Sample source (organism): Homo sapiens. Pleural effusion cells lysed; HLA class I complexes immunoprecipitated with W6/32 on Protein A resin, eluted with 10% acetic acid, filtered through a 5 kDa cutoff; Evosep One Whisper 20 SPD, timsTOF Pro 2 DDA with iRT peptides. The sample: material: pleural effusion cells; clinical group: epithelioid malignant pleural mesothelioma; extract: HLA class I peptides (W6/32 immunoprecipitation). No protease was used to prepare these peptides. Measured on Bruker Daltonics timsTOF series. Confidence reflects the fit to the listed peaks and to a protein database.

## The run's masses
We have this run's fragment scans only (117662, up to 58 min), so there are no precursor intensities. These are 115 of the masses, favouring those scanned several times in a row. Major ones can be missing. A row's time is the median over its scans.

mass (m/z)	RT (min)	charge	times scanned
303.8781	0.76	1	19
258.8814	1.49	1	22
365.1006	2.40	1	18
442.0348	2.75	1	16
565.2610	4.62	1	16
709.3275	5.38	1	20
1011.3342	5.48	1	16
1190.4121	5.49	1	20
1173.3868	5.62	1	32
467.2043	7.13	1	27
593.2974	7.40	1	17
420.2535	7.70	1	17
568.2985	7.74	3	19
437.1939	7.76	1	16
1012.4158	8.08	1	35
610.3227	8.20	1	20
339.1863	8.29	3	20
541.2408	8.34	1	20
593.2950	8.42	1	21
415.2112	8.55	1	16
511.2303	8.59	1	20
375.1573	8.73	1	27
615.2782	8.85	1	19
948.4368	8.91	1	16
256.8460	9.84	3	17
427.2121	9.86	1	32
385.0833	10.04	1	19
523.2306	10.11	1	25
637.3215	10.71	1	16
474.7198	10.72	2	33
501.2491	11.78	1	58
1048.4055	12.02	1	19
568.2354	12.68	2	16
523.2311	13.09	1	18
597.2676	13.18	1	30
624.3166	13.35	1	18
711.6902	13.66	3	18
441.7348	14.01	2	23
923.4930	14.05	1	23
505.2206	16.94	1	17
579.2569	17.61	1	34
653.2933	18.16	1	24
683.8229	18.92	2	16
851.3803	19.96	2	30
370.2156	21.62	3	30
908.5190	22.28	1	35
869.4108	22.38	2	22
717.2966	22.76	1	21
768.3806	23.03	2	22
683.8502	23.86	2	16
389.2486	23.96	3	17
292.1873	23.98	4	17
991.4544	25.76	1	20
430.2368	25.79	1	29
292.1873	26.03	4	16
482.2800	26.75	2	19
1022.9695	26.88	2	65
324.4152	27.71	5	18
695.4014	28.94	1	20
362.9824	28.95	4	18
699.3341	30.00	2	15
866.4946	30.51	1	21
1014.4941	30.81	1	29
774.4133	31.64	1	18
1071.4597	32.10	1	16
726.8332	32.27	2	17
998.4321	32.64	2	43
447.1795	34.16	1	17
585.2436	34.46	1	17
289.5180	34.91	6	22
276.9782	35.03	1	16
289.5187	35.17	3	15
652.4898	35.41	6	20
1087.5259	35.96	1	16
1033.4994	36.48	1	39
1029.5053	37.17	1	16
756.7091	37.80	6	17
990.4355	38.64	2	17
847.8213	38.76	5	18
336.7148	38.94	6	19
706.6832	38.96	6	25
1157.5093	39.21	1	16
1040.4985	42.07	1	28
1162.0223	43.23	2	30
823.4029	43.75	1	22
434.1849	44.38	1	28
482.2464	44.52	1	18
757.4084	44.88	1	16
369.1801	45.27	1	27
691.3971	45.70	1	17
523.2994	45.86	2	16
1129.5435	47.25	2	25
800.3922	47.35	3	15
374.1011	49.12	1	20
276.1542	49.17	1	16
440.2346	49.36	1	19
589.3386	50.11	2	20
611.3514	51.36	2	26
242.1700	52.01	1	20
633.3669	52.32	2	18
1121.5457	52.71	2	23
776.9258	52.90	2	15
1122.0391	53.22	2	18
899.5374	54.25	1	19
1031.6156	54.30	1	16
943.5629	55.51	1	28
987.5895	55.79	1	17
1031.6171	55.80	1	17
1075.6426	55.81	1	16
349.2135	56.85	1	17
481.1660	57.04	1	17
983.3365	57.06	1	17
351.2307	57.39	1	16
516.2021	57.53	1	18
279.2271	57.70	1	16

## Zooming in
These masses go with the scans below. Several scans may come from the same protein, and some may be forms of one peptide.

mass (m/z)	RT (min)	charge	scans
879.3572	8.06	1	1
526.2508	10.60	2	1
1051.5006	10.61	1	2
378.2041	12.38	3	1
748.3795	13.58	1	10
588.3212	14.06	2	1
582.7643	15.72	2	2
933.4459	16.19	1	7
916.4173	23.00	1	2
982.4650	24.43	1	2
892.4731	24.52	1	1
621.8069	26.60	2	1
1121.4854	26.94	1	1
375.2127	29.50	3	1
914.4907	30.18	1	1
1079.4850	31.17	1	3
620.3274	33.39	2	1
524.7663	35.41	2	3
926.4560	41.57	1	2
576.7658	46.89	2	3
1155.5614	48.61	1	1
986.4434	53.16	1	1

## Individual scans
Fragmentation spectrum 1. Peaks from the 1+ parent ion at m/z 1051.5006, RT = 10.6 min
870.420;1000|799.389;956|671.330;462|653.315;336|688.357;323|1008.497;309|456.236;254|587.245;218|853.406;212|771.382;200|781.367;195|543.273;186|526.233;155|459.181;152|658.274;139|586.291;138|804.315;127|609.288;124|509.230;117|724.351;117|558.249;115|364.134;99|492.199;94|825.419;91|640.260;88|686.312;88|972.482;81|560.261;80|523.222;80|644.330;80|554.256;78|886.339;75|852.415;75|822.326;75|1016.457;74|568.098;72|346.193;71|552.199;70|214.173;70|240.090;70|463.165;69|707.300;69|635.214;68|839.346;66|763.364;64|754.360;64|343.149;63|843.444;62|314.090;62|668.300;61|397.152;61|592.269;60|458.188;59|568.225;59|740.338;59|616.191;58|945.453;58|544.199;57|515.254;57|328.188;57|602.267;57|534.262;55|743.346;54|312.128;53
Proposed sequence: IVDQSQQAY
Assignment confidence: 99%
Competing matches: none in contention
From: 14-3-3 protein zeta/delta (YWHAZ, P63104)
Interpreted peaks: 328.188 [b(3)+]; 456.236 [b(4)+]; 459.181 [internal-DQSQ]; 492.199 [y(4)-NH3+]; 509.230 [y(4)+]; 543.273 [b(5)+]; 653.315 [b(6)-H2O+]; 671.330 [b(6)+]; 707.300 [y(6)-NH3+]; 771.382 [a(7)+]; 781.367 [b(7)-H2O+]; 799.389 [b(7)+]; 822.326 [y(7)-NH3+]; 839.346 [y(7)+]; 852.415 [b(8)-H2O+]; 853.406 [b(8)-NH3+]; 870.420 [b(8)+]

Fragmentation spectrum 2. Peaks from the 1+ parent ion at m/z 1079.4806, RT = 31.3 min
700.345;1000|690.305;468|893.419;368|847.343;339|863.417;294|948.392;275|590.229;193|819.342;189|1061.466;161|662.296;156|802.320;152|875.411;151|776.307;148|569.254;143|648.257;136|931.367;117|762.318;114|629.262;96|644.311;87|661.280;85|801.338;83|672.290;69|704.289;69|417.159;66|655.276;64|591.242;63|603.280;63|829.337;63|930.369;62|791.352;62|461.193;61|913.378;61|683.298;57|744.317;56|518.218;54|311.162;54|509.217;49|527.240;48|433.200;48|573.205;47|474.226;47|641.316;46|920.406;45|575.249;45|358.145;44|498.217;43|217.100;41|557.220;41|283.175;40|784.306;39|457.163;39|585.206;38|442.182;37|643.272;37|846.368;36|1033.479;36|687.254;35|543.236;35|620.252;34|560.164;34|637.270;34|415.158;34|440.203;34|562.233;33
Proposed sequence: SEYPNVEEL
Assignment confidence: 99%
Competing matches: none in contention
From: Rho guanine nucleotide exchange factor 12 (ARHGEF12, Q9NZN5)
Interpreted peaks: 474.226 [internal-YPNV]; 569.254 [internal-PNVEE]; 591.242 [b(5)+]; 603.280 [y(5)+]; 672.290 [b(6)-H2O+]; 683.298 [y(6)-NH3+]; 690.305 [b(6)+]; 700.345 [y(6)+]; 791.352 [a(7)+]; 801.338 [b(7)-H2O+]; 802.320 [b(7)-NH3+]; 819.342 [b(7)+]; 846.368 [y(7)-NH3+]; 863.417 [y(7)+]; 920.406 [a(8)+]; 930.369 [b(8)-H2O+]; 931.367 [b(8)-NH3+]; 948.392 [b(8)+]; 1061.466 [parent-H2O+]

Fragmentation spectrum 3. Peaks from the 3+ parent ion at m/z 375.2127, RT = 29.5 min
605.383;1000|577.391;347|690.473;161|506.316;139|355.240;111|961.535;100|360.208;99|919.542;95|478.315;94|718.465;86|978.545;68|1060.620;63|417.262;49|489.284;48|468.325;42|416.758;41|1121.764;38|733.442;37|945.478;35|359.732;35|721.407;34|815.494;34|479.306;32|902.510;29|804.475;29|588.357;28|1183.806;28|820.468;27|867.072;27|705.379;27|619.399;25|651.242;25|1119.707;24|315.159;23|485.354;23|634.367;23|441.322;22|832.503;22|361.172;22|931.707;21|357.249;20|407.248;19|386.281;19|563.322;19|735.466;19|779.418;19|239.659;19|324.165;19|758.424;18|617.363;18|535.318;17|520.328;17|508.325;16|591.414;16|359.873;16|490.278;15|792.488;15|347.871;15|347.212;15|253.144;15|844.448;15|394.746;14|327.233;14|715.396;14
Proposed sequence: VVRLHINSW
Assignment confidence: 99%
Competing matches: none in contention
From: GATOR1 complex protein NPRL3 (NPRL3, Q12980)
Interpreted peaks: 315.159 [internal-INS]; 355.240 [b(3)+]; 359.732 [b(6)++]; 407.248 [internal-RLH]; 416.758 [b(7)++]; 468.325 [b(4)+]; 506.316 [internal-VRLH]; 520.328 [internal-RLHI]; 577.391 [a(5)+]; 588.357 [b(5)-NH3+]; 605.383 [b(5)+]; 690.473 [a(6)+]; 718.465 [b(6)+]; 815.494 [b(7)-NH3+]; 832.503 [b(7)+]; 902.510 [b(8)-NH3+]; 919.542 [b(8)+]

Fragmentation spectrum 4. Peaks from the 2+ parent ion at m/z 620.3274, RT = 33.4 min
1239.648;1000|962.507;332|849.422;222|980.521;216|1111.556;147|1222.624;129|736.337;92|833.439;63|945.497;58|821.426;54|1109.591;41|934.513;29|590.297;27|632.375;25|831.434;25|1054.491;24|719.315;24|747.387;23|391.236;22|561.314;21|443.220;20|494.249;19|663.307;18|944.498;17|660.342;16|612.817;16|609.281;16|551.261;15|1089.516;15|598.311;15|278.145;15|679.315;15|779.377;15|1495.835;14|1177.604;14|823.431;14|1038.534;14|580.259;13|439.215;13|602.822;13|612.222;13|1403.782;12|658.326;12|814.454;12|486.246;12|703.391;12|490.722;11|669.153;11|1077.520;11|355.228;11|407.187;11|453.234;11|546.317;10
Proposed sequence: KMFSNAGILKM
Assignment confidence: 99%
Competing matches: none in contention
From: Intraflagellar transport protein 88 homolog (IFT88, Q13099)
Interpreted peaks: 278.145 [y(2)+]; 355.228 [internal-AGIL]; 391.236 [y(3)+]; 494.249 [b(4)+]; 632.375 [y(6)+]; 679.315 [b(6)+]; 719.315 [b(7)-NH3+]; 736.337 [b(7)+]; 821.426 [a(8)+]; 833.439 [y(8)+]; 849.422 [b(8)+]; 934.513 [a(9)+]; 944.498 [b(9)-H2O+]; 945.497 [b(9)-NH3+]; 962.507 [b(9)+]; 980.521 [y(9)+]; 1111.556 [y(10)+]; 1239.648 [parent+]

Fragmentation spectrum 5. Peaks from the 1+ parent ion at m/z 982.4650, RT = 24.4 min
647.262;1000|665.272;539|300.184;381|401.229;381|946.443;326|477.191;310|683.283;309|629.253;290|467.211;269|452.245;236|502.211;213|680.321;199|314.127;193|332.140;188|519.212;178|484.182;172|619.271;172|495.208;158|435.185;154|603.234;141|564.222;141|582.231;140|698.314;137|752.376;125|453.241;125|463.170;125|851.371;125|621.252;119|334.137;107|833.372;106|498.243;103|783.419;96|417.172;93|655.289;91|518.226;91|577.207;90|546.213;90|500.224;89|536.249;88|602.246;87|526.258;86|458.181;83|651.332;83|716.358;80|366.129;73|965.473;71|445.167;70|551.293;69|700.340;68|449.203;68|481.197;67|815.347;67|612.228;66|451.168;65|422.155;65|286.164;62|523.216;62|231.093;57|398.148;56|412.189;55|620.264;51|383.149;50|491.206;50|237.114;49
Proposed sequence: TETYSTPAL
Assignment confidence: 99%
Competing matches: none in contention
From: Mothers against decapentaplegic homolog 4 (SMAD4, Q13485)
Interpreted peaks: 231.093 [b(2)+]; 300.184 [y(3)+]; 332.140 [b(3)+]; 401.229 [y(4)+]; 449.203 [internal-YSTP]; 467.211 [a(4)+]; 477.191 [b(4)-H2O+]; 495.208 [b(4)+]; 564.222 [b(5)-H2O+]; 582.231 [b(5)+]; 651.332 [y(6)+]; 655.289 [a(6)+]; 665.272 [b(6)-H2O+]; 683.283 [b(6)+]; 752.376 [y(7)+]; 833.372 [b(8)-H2O+]; 851.371 [b(8)+]

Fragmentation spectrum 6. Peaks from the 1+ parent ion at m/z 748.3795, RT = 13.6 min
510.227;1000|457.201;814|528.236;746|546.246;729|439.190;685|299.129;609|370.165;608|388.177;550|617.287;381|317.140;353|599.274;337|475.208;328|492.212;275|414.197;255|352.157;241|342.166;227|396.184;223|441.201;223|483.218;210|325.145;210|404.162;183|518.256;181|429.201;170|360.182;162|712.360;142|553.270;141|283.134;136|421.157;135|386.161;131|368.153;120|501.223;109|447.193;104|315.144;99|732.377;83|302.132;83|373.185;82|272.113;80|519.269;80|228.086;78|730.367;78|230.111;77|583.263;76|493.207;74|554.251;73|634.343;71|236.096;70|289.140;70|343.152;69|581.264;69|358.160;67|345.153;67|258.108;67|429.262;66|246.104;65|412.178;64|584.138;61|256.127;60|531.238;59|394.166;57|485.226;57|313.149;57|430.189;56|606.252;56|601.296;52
Proposed sequence: SAASASAAL
Assignment confidence: 99%
Competing matches: none in contention
From: Transcription factor SOX-4 (SOX4, Q06945)
Interpreted peaks: 230.111 [b(3)+]; 246.104 [internal-SAS]; 299.129 [b(4)-H2O+]; 317.140 [b(4)+]; 360.182 [a(5)+]; 370.165 [b(5)-H2O+]; 388.177 [b(5)+]; 457.201 [b(6)-H2O+]; 475.208 [b(6)+]; 518.256 [a(7)+]; 519.269 [y(6)+]; 528.236 [b(7)-H2O+]; 546.246 [b(7)+]; 599.274 [b(8)-H2O+]; 617.287 [b(8)+]; 730.367 [parent-H2O+]

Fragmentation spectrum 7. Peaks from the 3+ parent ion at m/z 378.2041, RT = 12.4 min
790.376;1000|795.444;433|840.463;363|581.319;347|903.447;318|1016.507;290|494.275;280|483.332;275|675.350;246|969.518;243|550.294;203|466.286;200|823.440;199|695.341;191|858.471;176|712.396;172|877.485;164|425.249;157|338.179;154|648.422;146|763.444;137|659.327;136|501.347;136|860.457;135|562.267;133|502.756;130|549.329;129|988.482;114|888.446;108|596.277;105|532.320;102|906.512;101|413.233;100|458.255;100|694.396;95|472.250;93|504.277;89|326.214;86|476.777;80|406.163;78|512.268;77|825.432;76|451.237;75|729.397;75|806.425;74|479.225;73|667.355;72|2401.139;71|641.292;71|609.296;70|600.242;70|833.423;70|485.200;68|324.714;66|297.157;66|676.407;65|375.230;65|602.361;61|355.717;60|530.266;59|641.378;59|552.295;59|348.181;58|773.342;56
Proposed sequence: KTIDLRSHY
Assignment confidence: 99%
Competing matches: none in contention
From: Beclin 1-associated autophagy-related key regulator (ATG14, Q6ZNE5)
Interpreted peaks: 338.179 [y(5)++]; 406.163 [y(3)+]; 458.255 [b(4)+]; 472.250 [internal-DLRS]; 494.275 [internal-LRSH]; 502.756 [y(8)++]; 562.267 [y(4)+]; 675.350 [y(5)+]; 773.342 [y(6)-NH3+]; 790.376 [y(6)+]

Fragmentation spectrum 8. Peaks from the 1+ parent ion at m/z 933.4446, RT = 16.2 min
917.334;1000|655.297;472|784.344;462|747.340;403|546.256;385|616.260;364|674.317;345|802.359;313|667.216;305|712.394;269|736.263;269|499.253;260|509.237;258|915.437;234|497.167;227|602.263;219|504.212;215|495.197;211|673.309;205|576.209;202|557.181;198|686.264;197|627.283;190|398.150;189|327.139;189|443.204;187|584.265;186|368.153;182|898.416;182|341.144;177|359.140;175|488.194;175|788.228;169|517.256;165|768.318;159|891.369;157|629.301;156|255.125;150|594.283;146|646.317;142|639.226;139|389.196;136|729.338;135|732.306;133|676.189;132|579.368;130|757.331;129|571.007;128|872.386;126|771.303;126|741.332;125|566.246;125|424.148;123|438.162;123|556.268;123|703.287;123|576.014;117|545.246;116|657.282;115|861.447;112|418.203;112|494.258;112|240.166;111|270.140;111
Proposed sequence: SVTEQGAEL
Assignment confidence: 99%
Competing matches: none in contention
From: 14-3-3 protein zeta/delta (YWHAZ, P63104)
Interpreted peaks: 389.196 [y(4)+]; 499.253 [y(5)-H2O+]; 517.256 [y(5)+]; 545.246 [b(5)+]; 584.265 [b(6)-H2O+]; 602.263 [b(6)+]; 646.317 [y(6)+]; 655.297 [b(7)-H2O+]; 673.309 [b(7)+]; 729.338 [y(7)-H2O+]; 747.340 [y(7)+]; 784.344 [b(8)-H2O+]; 802.359 [b(8)+]; 915.437 [parent-H2O+]

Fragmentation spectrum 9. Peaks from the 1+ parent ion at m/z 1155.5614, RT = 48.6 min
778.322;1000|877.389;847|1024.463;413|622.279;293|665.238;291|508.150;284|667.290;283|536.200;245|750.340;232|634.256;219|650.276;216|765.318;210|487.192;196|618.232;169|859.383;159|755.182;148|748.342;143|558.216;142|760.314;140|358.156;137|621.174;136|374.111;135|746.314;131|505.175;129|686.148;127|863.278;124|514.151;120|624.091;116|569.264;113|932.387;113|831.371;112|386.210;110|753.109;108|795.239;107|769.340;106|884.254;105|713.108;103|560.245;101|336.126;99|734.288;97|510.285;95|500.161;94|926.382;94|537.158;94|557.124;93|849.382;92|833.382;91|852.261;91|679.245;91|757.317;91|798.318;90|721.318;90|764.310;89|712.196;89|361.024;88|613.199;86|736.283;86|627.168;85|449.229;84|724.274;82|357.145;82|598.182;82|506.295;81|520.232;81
Proposed sequence: IEDEYQVFL
Assignment confidence: 90%
Competing matches: none in contention
From: Actin-binding protein IPP (IPP, Q9Y573)
Interpreted peaks: 358.156 [b(3)+]; 487.192 [b(4)+]; 506.295 [y(4)+]; 520.232 [internal-EYQV]; 536.200 [internal-DEYQ]; 650.276 [b(5)+]; 760.314 [b(6)-H2O+]; 778.322 [b(6)+]; 859.383 [b(7)-H2O+]; 877.389 [b(7)+]; 1024.463 [b(8)+]

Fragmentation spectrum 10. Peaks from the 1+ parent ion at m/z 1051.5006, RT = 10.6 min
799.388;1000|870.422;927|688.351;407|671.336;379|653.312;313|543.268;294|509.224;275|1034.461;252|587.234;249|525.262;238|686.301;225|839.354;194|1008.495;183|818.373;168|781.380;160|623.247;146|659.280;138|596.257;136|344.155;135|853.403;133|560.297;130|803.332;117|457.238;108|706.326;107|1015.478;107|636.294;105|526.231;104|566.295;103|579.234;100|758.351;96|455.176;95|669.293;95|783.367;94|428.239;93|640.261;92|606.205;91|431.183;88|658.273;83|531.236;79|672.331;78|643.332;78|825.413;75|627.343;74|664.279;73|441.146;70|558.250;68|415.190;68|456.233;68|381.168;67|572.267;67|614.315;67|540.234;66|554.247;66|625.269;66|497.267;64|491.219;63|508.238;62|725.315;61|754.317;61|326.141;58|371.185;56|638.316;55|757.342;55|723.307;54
The same precursor as scan 1 and at about the same time. Shared peaks include scan 1's b(4)+, b(5)+, b(6)+, b(7)+, b(8)+, y(4)+ and y(7)+.
Proposed sequence: IVDQSQQAY
Assignment confidence: 99%
Competing matches: none in contention
From: 14-3-3 protein zeta/delta (YWHAZ, P63104)
Interpreted peaks: 326.141 [internal-QSQ-H2O]; 344.155 [internal-QSQ]; 381.168 [y(3)+]; 415.190 [internal-SQQA]; 428.239 [a(4)+]; 456.233 [b(4)+]; 491.219 [y(4)-H2O+]; 509.224 [y(4)+]; 525.262 [b(5)-H2O+]; 526.231 [b(5)-NH3+]; 543.268 [b(5)+]; 579.234 [y(5)-NH3+]; 596.257 [y(5)+]; 643.332 [a(6)+]; 653.312 [b(6)-H2O+]; 671.336 [b(6)+]; 672.331 [b(6)+ iso1]; 706.326 [y(6)-H2O+]; 781.380 [b(7)-H2O+]; 799.388 [b(7)+]; 839.354 [y(7)+]; 853.403 [b(8)-NH3+]; 870.422 [b(8)+]; 1034.461 [parent-NH3+]

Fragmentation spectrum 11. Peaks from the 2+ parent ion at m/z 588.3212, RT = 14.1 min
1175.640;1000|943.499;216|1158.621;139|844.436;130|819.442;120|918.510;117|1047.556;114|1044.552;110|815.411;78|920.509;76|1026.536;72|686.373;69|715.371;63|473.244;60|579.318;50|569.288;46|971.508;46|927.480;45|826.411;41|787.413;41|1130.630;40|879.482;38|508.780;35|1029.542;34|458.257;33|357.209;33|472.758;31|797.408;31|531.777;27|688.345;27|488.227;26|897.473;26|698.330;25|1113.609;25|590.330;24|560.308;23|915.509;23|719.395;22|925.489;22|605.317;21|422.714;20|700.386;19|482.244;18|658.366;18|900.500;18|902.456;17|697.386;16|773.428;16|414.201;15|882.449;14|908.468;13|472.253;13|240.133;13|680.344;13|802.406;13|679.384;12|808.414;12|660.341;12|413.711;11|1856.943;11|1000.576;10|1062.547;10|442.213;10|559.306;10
Proposed sequence: KEVTEKEVTL
Assignment confidence: 99%
Competing matches: none in contention
From: Myotubularin-related protein 12 (MTMR12, Q9C0I1)
Interpreted peaks: 240.133 [b(2)-H2O+]; 357.209 [b(3)+]; 413.711 [b(7)-H2O++]; 414.201 [b(7)-NH3++]; 422.714 [b(7)++]; 458.257 [b(4)+]; 472.253 [b(8)++]; 488.227 [internal-TEKE]; 569.288 [b(5)-H2O+]; 579.318 [parent-H2O++]; 697.386 [b(6)-H2O+]; 700.386 [y(6)-H2O+]; 802.406 [y(7)-NH3+]; 819.442 [y(7)+]; 826.411 [b(7)-H2O+]; 844.436 [b(7)+]; 900.500 [y(8)-H2O+]; 915.509 [a(8)+]; 918.510 [y(8)+]; 925.489 [b(8)-H2O+]; 943.499 [b(8)+]; 1026.536 [b(9)-H2O+]; 1029.542 [y(9)-H2O+]; 1044.552 [b(9)+]; 1047.556 [y(9)+]; 1175.640 [parent+]

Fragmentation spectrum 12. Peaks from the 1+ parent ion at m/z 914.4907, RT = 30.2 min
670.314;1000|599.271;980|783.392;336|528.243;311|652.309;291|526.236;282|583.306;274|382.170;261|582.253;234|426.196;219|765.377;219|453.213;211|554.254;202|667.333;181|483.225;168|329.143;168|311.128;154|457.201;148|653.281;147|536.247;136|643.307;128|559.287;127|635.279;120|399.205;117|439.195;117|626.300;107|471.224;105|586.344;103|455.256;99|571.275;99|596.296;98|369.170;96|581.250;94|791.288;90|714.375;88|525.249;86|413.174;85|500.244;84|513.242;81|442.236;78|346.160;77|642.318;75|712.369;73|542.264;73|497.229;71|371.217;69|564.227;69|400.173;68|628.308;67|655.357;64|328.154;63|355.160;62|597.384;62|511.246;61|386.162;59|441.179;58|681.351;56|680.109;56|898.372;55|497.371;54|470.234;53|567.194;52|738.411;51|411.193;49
Proposed sequence: AEQAGAAALL
Assignment confidence: 99%
Competing matches: none in contention
From: Transcription factor SOX-4 (SOX4, Q06945)
Interpreted peaks: 328.154 [internal-QAGA]; 329.143 [b(3)+]; 386.162 [internal-EQAG]; 400.173 [b(4)+]; 439.195 [b(5)-H2O+]; 457.201 [b(5)+]; 500.244 [a(6)+]; 528.243 [b(6)+]; 571.275 [a(7)+]; 581.250 [b(7)-H2O+]; 582.253 [b(7)-NH3+]; 586.344 [y(7)+]; 599.271 [b(7)+]; 642.318 [a(8)+]; 652.309 [b(8)-H2O+]; 653.281 [b(8)-NH3+]; 670.314 [b(8)+]; 765.377 [b(9)-H2O+]; 783.392 [b(9)+]

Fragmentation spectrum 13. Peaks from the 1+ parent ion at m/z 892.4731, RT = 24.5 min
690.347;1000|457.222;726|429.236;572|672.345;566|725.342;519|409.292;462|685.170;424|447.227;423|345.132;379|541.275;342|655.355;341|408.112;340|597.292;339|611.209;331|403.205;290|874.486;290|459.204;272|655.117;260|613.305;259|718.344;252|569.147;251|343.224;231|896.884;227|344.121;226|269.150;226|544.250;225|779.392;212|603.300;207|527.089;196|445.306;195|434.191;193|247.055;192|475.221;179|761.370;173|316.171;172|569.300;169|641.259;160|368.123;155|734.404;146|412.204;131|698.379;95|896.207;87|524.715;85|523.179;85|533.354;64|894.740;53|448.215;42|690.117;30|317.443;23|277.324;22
Proposed sequence: LAMLSSSAL
Assignment confidence: 95%
Competing matches: none in contention
From: G-protein coupled receptor 61 (GPR61, Q9BZJ8)
Interpreted peaks: 316.171 [b(3)+]; 429.236 [b(4)+]; 603.300 [b(6)+]; 672.345 [b(7)-H2O+]; 690.347 [b(7)+]; 761.370 [b(8)+]; 779.392 [y(8)+]; 874.486 [parent-H2O+]

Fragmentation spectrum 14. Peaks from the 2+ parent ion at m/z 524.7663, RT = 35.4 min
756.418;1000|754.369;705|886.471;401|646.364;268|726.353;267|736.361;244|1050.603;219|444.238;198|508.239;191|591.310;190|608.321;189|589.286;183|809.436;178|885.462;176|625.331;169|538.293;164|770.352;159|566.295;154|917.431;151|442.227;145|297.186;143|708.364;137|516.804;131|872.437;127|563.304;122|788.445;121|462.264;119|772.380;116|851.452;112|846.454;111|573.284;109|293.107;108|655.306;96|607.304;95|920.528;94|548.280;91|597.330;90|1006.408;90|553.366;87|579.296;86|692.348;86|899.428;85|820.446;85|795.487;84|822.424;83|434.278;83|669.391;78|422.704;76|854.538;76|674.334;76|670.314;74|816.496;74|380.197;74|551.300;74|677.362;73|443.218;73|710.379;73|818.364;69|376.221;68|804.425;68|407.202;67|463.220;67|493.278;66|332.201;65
Proposed sequence: YESKVFYL
Assignment confidence: 99%
Competing matches: none in contention
From: 14-3-3 protein eta (YWHAH, Q04917) (or a close relative)
Interpreted peaks: 293.107 [b(2)+]; 442.227 [y(3)+]; 444.238 [internal-ESKV]; 462.264 [internal-SKVF]; 508.239 [b(4)+]; 538.293 [internal-KVFY]; 589.286 [b(5)-H2O+]; 607.304 [b(5)+]; 669.391 [y(5)+]; 736.361 [b(6)-H2O+]; 754.369 [b(6)+]; 756.418 [y(6)+]; 885.462 [y(7)+]; 899.428 [b(7)-H2O+]; 917.431 [b(7)+]

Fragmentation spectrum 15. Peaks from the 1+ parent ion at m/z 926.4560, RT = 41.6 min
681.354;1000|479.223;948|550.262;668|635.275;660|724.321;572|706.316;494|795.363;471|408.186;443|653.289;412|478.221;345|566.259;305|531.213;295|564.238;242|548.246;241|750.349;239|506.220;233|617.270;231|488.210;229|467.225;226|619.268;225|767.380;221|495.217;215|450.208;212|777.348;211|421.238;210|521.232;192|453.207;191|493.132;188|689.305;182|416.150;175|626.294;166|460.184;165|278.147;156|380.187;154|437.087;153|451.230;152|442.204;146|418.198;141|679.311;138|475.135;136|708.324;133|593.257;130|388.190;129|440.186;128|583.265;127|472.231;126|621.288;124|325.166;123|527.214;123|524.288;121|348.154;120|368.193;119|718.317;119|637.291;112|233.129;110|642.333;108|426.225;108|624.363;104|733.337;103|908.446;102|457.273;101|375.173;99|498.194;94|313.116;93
Proposed sequence: ASSPYFAAL
Assignment confidence: 95%
Competing matches: none in contention
From: Actin-binding protein IPP (IPP, Q9Y573)
Interpreted peaks: 348.154 [internal-SPY]; 408.186 [internal-PYF]; 421.238 [y(4)+]; 453.207 [internal-YFAA]; 478.221 [a(5)+]; 479.223 [internal-PYFA]; 488.210 [b(5)-H2O+]; 495.217 [internal-SPYF]; 506.220 [b(5)+]; 550.262 [internal-PYFAA]; 635.275 [b(6)-H2O+]; 653.289 [b(6)+]; 681.354 [y(6)+]; 706.316 [b(7)-H2O+]; 724.321 [b(7)+]; 777.348 [b(8)-H2O+]; 795.363 [b(8)+]; 908.446 [parent-H2O+]

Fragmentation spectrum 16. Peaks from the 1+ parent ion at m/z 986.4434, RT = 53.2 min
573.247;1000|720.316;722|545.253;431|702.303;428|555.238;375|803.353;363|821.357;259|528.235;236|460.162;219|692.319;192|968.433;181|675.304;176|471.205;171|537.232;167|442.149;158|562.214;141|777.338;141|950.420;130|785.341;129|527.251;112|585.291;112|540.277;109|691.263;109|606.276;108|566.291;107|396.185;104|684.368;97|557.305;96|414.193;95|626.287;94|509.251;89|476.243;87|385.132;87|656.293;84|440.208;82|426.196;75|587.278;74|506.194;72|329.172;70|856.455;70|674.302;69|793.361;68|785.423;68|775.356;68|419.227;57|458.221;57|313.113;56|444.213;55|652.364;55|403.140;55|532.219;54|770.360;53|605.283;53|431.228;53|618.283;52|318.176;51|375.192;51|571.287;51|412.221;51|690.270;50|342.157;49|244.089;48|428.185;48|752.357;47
Proposed sequence: DTGEGLFTF
Assignment confidence: 95%
Competing matches: none in contention
From: Docking protein 6 (DOK6, Q6PKX4)
Interpreted peaks: 244.089 [internal-GEG]; 318.176 [internal-GLF]; 385.132 [b(4)-H2O+]; 396.185 [y(3)-H2O+]; 403.140 [b(4)+]; 414.193 [y(3)+]; 419.227 [internal-GLFT]; 442.149 [b(5)-H2O+]; 460.162 [b(5)+]; 545.253 [a(6)+]; 555.238 [b(6)-H2O+]; 566.291 [y(5)-H2O+]; 573.247 [b(6)+]; 692.319 [a(7)+]; 702.303 [b(7)-H2O+]; 720.316 [b(7)+]; 752.357 [y(7)-H2O+]; 770.360 [y(7)+]; 793.361 [a(8)+]; 803.353 [b(8)-H2O+]; 821.357 [b(8)+]; 968.433 [parent-H2O+]

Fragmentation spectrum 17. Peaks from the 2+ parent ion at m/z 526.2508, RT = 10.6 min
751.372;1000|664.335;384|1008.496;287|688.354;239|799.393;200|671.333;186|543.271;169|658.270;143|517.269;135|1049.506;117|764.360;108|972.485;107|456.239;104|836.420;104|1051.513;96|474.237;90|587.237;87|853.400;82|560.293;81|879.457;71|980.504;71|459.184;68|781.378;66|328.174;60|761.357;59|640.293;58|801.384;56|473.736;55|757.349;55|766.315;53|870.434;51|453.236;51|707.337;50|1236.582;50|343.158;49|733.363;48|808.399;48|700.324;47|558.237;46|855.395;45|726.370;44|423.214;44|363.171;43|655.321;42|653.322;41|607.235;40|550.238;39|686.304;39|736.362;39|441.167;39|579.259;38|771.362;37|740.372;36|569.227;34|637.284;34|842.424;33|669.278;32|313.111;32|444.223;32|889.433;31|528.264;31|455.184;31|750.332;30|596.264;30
The same neutral mass as scan 1, at another charge and at about the same time. The peaks in common include scan 1's b(4)+, b(5)+, b(6)+, b(7)+ and b(8)+.
Proposed sequence: IVDQSQQAY
Assignment confidence: 99%
Competing matches: none in contention
From: 14-3-3 protein zeta/delta (YWHAZ, P63104)
Interpreted peaks: 328.174 [b(3)+]; 343.158 [internal-VDQ]; 456.239 [b(4)+]; 459.184 [internal-DQSQ]; 543.271 [b(5)+]; 579.259 [y(5)-NH3+]; 596.264 [y(5)+]; 653.322 [b(6)-H2O+]; 671.333 [b(6)+]; 781.378 [b(7)-H2O+]; 799.393 [b(7)+]; 842.424 [a(8)+]; 853.400 [b(8)-NH3+]; 870.434 [b(8)+]; 1051.513 [parent+]

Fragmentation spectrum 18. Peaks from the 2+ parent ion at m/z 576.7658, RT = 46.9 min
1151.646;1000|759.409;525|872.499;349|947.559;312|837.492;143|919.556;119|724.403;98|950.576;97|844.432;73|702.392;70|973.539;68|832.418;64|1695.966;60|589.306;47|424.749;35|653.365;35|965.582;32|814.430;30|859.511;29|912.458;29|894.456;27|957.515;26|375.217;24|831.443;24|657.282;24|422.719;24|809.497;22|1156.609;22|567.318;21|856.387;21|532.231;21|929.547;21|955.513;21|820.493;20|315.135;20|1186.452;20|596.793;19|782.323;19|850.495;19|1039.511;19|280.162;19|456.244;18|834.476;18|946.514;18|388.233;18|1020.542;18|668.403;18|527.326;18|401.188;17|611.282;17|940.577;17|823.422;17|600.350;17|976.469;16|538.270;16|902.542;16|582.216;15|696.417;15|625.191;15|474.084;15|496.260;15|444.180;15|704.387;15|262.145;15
Proposed sequence: no confident match

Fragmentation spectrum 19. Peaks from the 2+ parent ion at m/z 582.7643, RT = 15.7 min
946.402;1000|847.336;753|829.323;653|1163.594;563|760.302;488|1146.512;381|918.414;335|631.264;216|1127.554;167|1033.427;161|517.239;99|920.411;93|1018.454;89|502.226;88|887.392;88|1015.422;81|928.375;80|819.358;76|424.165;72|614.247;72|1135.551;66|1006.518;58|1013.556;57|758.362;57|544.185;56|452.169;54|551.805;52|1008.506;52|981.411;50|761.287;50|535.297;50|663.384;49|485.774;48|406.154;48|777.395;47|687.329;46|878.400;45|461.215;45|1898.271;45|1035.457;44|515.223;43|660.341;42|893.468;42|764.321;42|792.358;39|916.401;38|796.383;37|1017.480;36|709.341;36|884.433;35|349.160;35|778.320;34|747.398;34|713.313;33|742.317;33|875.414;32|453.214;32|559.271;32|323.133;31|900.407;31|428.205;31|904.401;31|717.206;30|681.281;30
Proposed sequence: RESEEESVSL
Assignment confidence: 99%
Competing matches: none in contention
From: Histone demethylase UTY (UTY, O14607)
Interpreted peaks: 424.165 [b(7)++]; 502.226 [b(4)+]; 614.247 [b(5)-NH3+]; 631.264 [b(5)+]; 760.302 [b(6)+]; 792.358 [y(7)+]; 829.323 [b(7)-H2O+]; 847.336 [b(7)+]; 918.414 [a(8)+]; 928.375 [b(8)-H2O+]; 946.402 [b(8)+]; 1015.422 [b(9)-H2O+]; 1033.427 [b(9)+]

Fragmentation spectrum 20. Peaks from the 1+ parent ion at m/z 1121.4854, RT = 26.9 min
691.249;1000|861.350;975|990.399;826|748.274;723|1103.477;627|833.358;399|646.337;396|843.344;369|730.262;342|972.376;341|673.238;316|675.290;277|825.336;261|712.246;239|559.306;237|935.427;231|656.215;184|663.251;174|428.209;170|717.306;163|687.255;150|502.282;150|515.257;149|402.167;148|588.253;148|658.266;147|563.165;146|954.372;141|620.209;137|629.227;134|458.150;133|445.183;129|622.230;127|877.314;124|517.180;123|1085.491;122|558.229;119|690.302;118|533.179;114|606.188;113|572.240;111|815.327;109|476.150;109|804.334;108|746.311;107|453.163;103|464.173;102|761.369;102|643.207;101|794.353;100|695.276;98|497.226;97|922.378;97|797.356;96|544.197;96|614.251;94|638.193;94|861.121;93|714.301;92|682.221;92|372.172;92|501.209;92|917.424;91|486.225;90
Proposed sequence: GESSDSGAGLEL
Assignment confidence: 99%
Competing matches: none in contention
From: Transcription factor SOX-4 (SOX4, Q06945)
Interpreted peaks: 476.150 [b(5)+]; 502.282 [y(5)+]; 559.306 [y(6)+]; 620.209 [b(7)+]; 646.337 [y(7)+]; 663.251 [a(8)+]; 673.238 [b(8)-H2O+]; 691.249 [b(8)+]; 730.262 [b(9)-H2O+]; 748.274 [b(9)+]; 761.369 [y(8)+]; 833.358 [a(10)+]; 843.344 [b(10)-H2O+]; 861.350 [b(10)+]; 917.424 [y(10)-H2O+]; 935.427 [y(10)+]; 972.376 [b(11)-H2O+]; 990.399 [b(11)+]; 1103.477 [parent-H2O+]

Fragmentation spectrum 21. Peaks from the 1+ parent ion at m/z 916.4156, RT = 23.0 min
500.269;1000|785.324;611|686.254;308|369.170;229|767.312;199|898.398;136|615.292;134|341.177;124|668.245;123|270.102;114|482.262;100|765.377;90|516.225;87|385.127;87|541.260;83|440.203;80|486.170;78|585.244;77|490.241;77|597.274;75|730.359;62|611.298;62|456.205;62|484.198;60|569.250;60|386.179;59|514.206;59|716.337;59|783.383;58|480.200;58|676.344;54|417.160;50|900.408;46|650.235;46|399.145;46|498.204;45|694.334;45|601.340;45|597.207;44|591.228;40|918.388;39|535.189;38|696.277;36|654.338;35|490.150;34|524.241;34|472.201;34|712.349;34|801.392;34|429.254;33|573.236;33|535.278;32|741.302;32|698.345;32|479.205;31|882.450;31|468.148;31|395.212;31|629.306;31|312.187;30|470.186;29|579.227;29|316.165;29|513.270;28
Proposed sequence: AETDPGDVL
Assignment confidence: 99%
Competing matches: none in contention
From: Rho guanine nucleotide exchange factor 12 (ARHGEF12, Q9NZN5)
Interpreted peaks: 270.102 [internal-DPG]; 369.170 [internal-PGDV]; 385.127 [internal-DPGD]; 399.145 [b(4)-H2O+]; 417.160 [b(4)+]; 482.262 [y(5)-H2O+]; 500.269 [y(5)+]; 514.206 [b(5)+]; 597.274 [y(6)-H2O+]; 615.292 [y(6)+]; 668.245 [b(7)-H2O+]; 686.254 [b(7)+]; 716.337 [y(7)+]; 767.312 [b(8)-H2O+]; 785.324 [b(8)+]; 898.398 [parent-H2O+]

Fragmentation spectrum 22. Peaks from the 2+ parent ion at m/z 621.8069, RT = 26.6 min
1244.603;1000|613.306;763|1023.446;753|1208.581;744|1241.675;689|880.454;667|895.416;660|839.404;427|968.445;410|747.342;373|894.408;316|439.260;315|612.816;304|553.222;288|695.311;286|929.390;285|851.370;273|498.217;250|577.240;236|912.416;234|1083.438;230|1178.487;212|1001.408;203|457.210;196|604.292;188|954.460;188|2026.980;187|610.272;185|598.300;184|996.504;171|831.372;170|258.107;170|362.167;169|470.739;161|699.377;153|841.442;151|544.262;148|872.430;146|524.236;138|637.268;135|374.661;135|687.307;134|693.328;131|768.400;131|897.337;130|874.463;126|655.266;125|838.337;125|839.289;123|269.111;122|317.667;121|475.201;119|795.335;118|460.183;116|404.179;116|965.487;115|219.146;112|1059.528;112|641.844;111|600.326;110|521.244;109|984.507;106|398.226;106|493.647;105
Proposed sequence: QELQEHFQAL
Assignment confidence: 90%
Competing matches: none in contention
From: Heat shock factor-binding protein 1-like protein 1 (HSBP1L1, C9JCN9)
Interpreted peaks: 258.107 [b(2)+]; 374.661 [b(6)-NH3++]; 598.300 [y(5)-NH3+]; 610.272 [b(5)-H2O+]; 612.816 [parent-H2O++]; 613.306 [parent-NH3++]; 747.342 [b(6)-H2O+]; 872.430 [y(7)+]; 894.408 [b(7)-H2O+]; 895.416 [b(7)-NH3+]; 912.416 [b(7)+]; 968.445 [y(8)-NH3+]; 1023.446 [b(8)-NH3+]

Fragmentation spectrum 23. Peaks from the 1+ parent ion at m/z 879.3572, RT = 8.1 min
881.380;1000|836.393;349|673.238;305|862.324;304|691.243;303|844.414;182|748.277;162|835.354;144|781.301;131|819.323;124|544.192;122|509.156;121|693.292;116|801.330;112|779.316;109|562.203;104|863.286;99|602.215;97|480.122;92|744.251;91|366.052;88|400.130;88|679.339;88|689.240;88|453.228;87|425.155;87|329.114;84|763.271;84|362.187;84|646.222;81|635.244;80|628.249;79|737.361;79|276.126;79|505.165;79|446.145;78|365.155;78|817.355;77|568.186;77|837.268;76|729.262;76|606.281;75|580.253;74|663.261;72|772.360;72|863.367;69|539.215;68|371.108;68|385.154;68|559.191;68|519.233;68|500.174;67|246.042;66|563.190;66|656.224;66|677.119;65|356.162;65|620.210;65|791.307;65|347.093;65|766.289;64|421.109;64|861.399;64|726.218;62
Against scan 20, the neutral mass is about 242.13 Da lighter. Shared peaks include that scan's b(7)+, b(8)+ and b(9)+. Shifted by that mass: that scan's y(8)+ to 519.233 (y(6)+ here), y(10)+ to 693.292 (y(8)+ here).
Proposed sequence: GESSDSGAGL
Assignment confidence: 99%
Competing matches: none in contention
From: Transcription factor SOX-4 (SOX4, Q06945)
Interpreted peaks: 519.233 [y(6)+]; 563.190 [b(6)+]; 602.215 [b(7)-H2O+]; 606.281 [y(7)+]; 620.210 [b(7)+]; 663.261 [a(8)+]; 673.238 [b(8)-H2O+]; 691.243 [b(8)+]; 693.292 [y(8)+]; 748.277 [b(9)+]; 862.324 [parent-NH3+]

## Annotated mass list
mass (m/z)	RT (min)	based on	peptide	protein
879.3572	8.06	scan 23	GESSDSGAGL	SOX4
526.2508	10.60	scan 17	IVDQSQQAY	YWHAZ
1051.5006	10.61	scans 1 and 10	IVDQSQQAY	YWHAZ
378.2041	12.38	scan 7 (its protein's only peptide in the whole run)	KTIDLRSHY	ATG14 (rests on one peptide)
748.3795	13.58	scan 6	SAASASAAL	SOX4
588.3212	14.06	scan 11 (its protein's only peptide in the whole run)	KEVTEKEVTL	MTMR12 (rests on one peptide)
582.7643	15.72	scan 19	RESEEESVSL	UTY
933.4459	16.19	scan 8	SVTEQGAEL	YWHAZ
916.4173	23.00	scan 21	AETDPGDVL	ARHGEF12
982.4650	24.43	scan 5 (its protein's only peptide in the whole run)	TETYSTPAL	SMAD4 (rests on one peptide)
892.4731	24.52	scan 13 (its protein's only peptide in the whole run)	LAMLSSSAL	GPR61 (rests on one peptide)
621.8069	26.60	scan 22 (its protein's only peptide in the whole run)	QELQEHFQAL	HSBP1L1 (rests on one peptide)
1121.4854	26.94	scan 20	GESSDSGAGLEL	SOX4
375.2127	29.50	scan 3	VVRLHINSW	NPRL3
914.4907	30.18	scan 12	AEQAGAAALL	SOX4
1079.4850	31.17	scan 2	SEYPNVEEL	ARHGEF12
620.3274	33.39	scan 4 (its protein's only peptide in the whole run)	KMFSNAGILKM	IFT88 (rests on one peptide)
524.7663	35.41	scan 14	YESKVFYL	YWHAH (or a close relative)
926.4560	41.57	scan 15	ASSPYFAAL	IPP
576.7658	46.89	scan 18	unknown	-
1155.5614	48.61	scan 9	IEDEYQVFL	IPP
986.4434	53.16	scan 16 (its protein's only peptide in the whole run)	DTGEGLFTF	DOK6 (rests on one peptide)

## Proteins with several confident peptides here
- Scans 1, 8, 10 and 17: 2 peptides of 14-3-3 protein zeta/delta (YWHAZ, P63104). These scans cover residues 28-36 and 141-149 of its 245 residues.
- Scans 2 and 21: 2 peptides of Rho guanine nucleotide exchange factor 12 (ARHGEF12, Q9NZN5). These scans cover residues 281-289 and 1002-1010 of its 1544 residues.
- Scans 6, 12, 20 and 23: 4 peptides of Transcription factor SOX-4 (SOX4, Q06945). These scans cover residues 17-28, 239-248 and 273-281 of its 474 residues.
- Scans 9 and 15: 2 peptides of Actin-binding protein IPP (IPP, Q9Y573). These scans cover residues 57-65 and 194-202 of its 584 residues.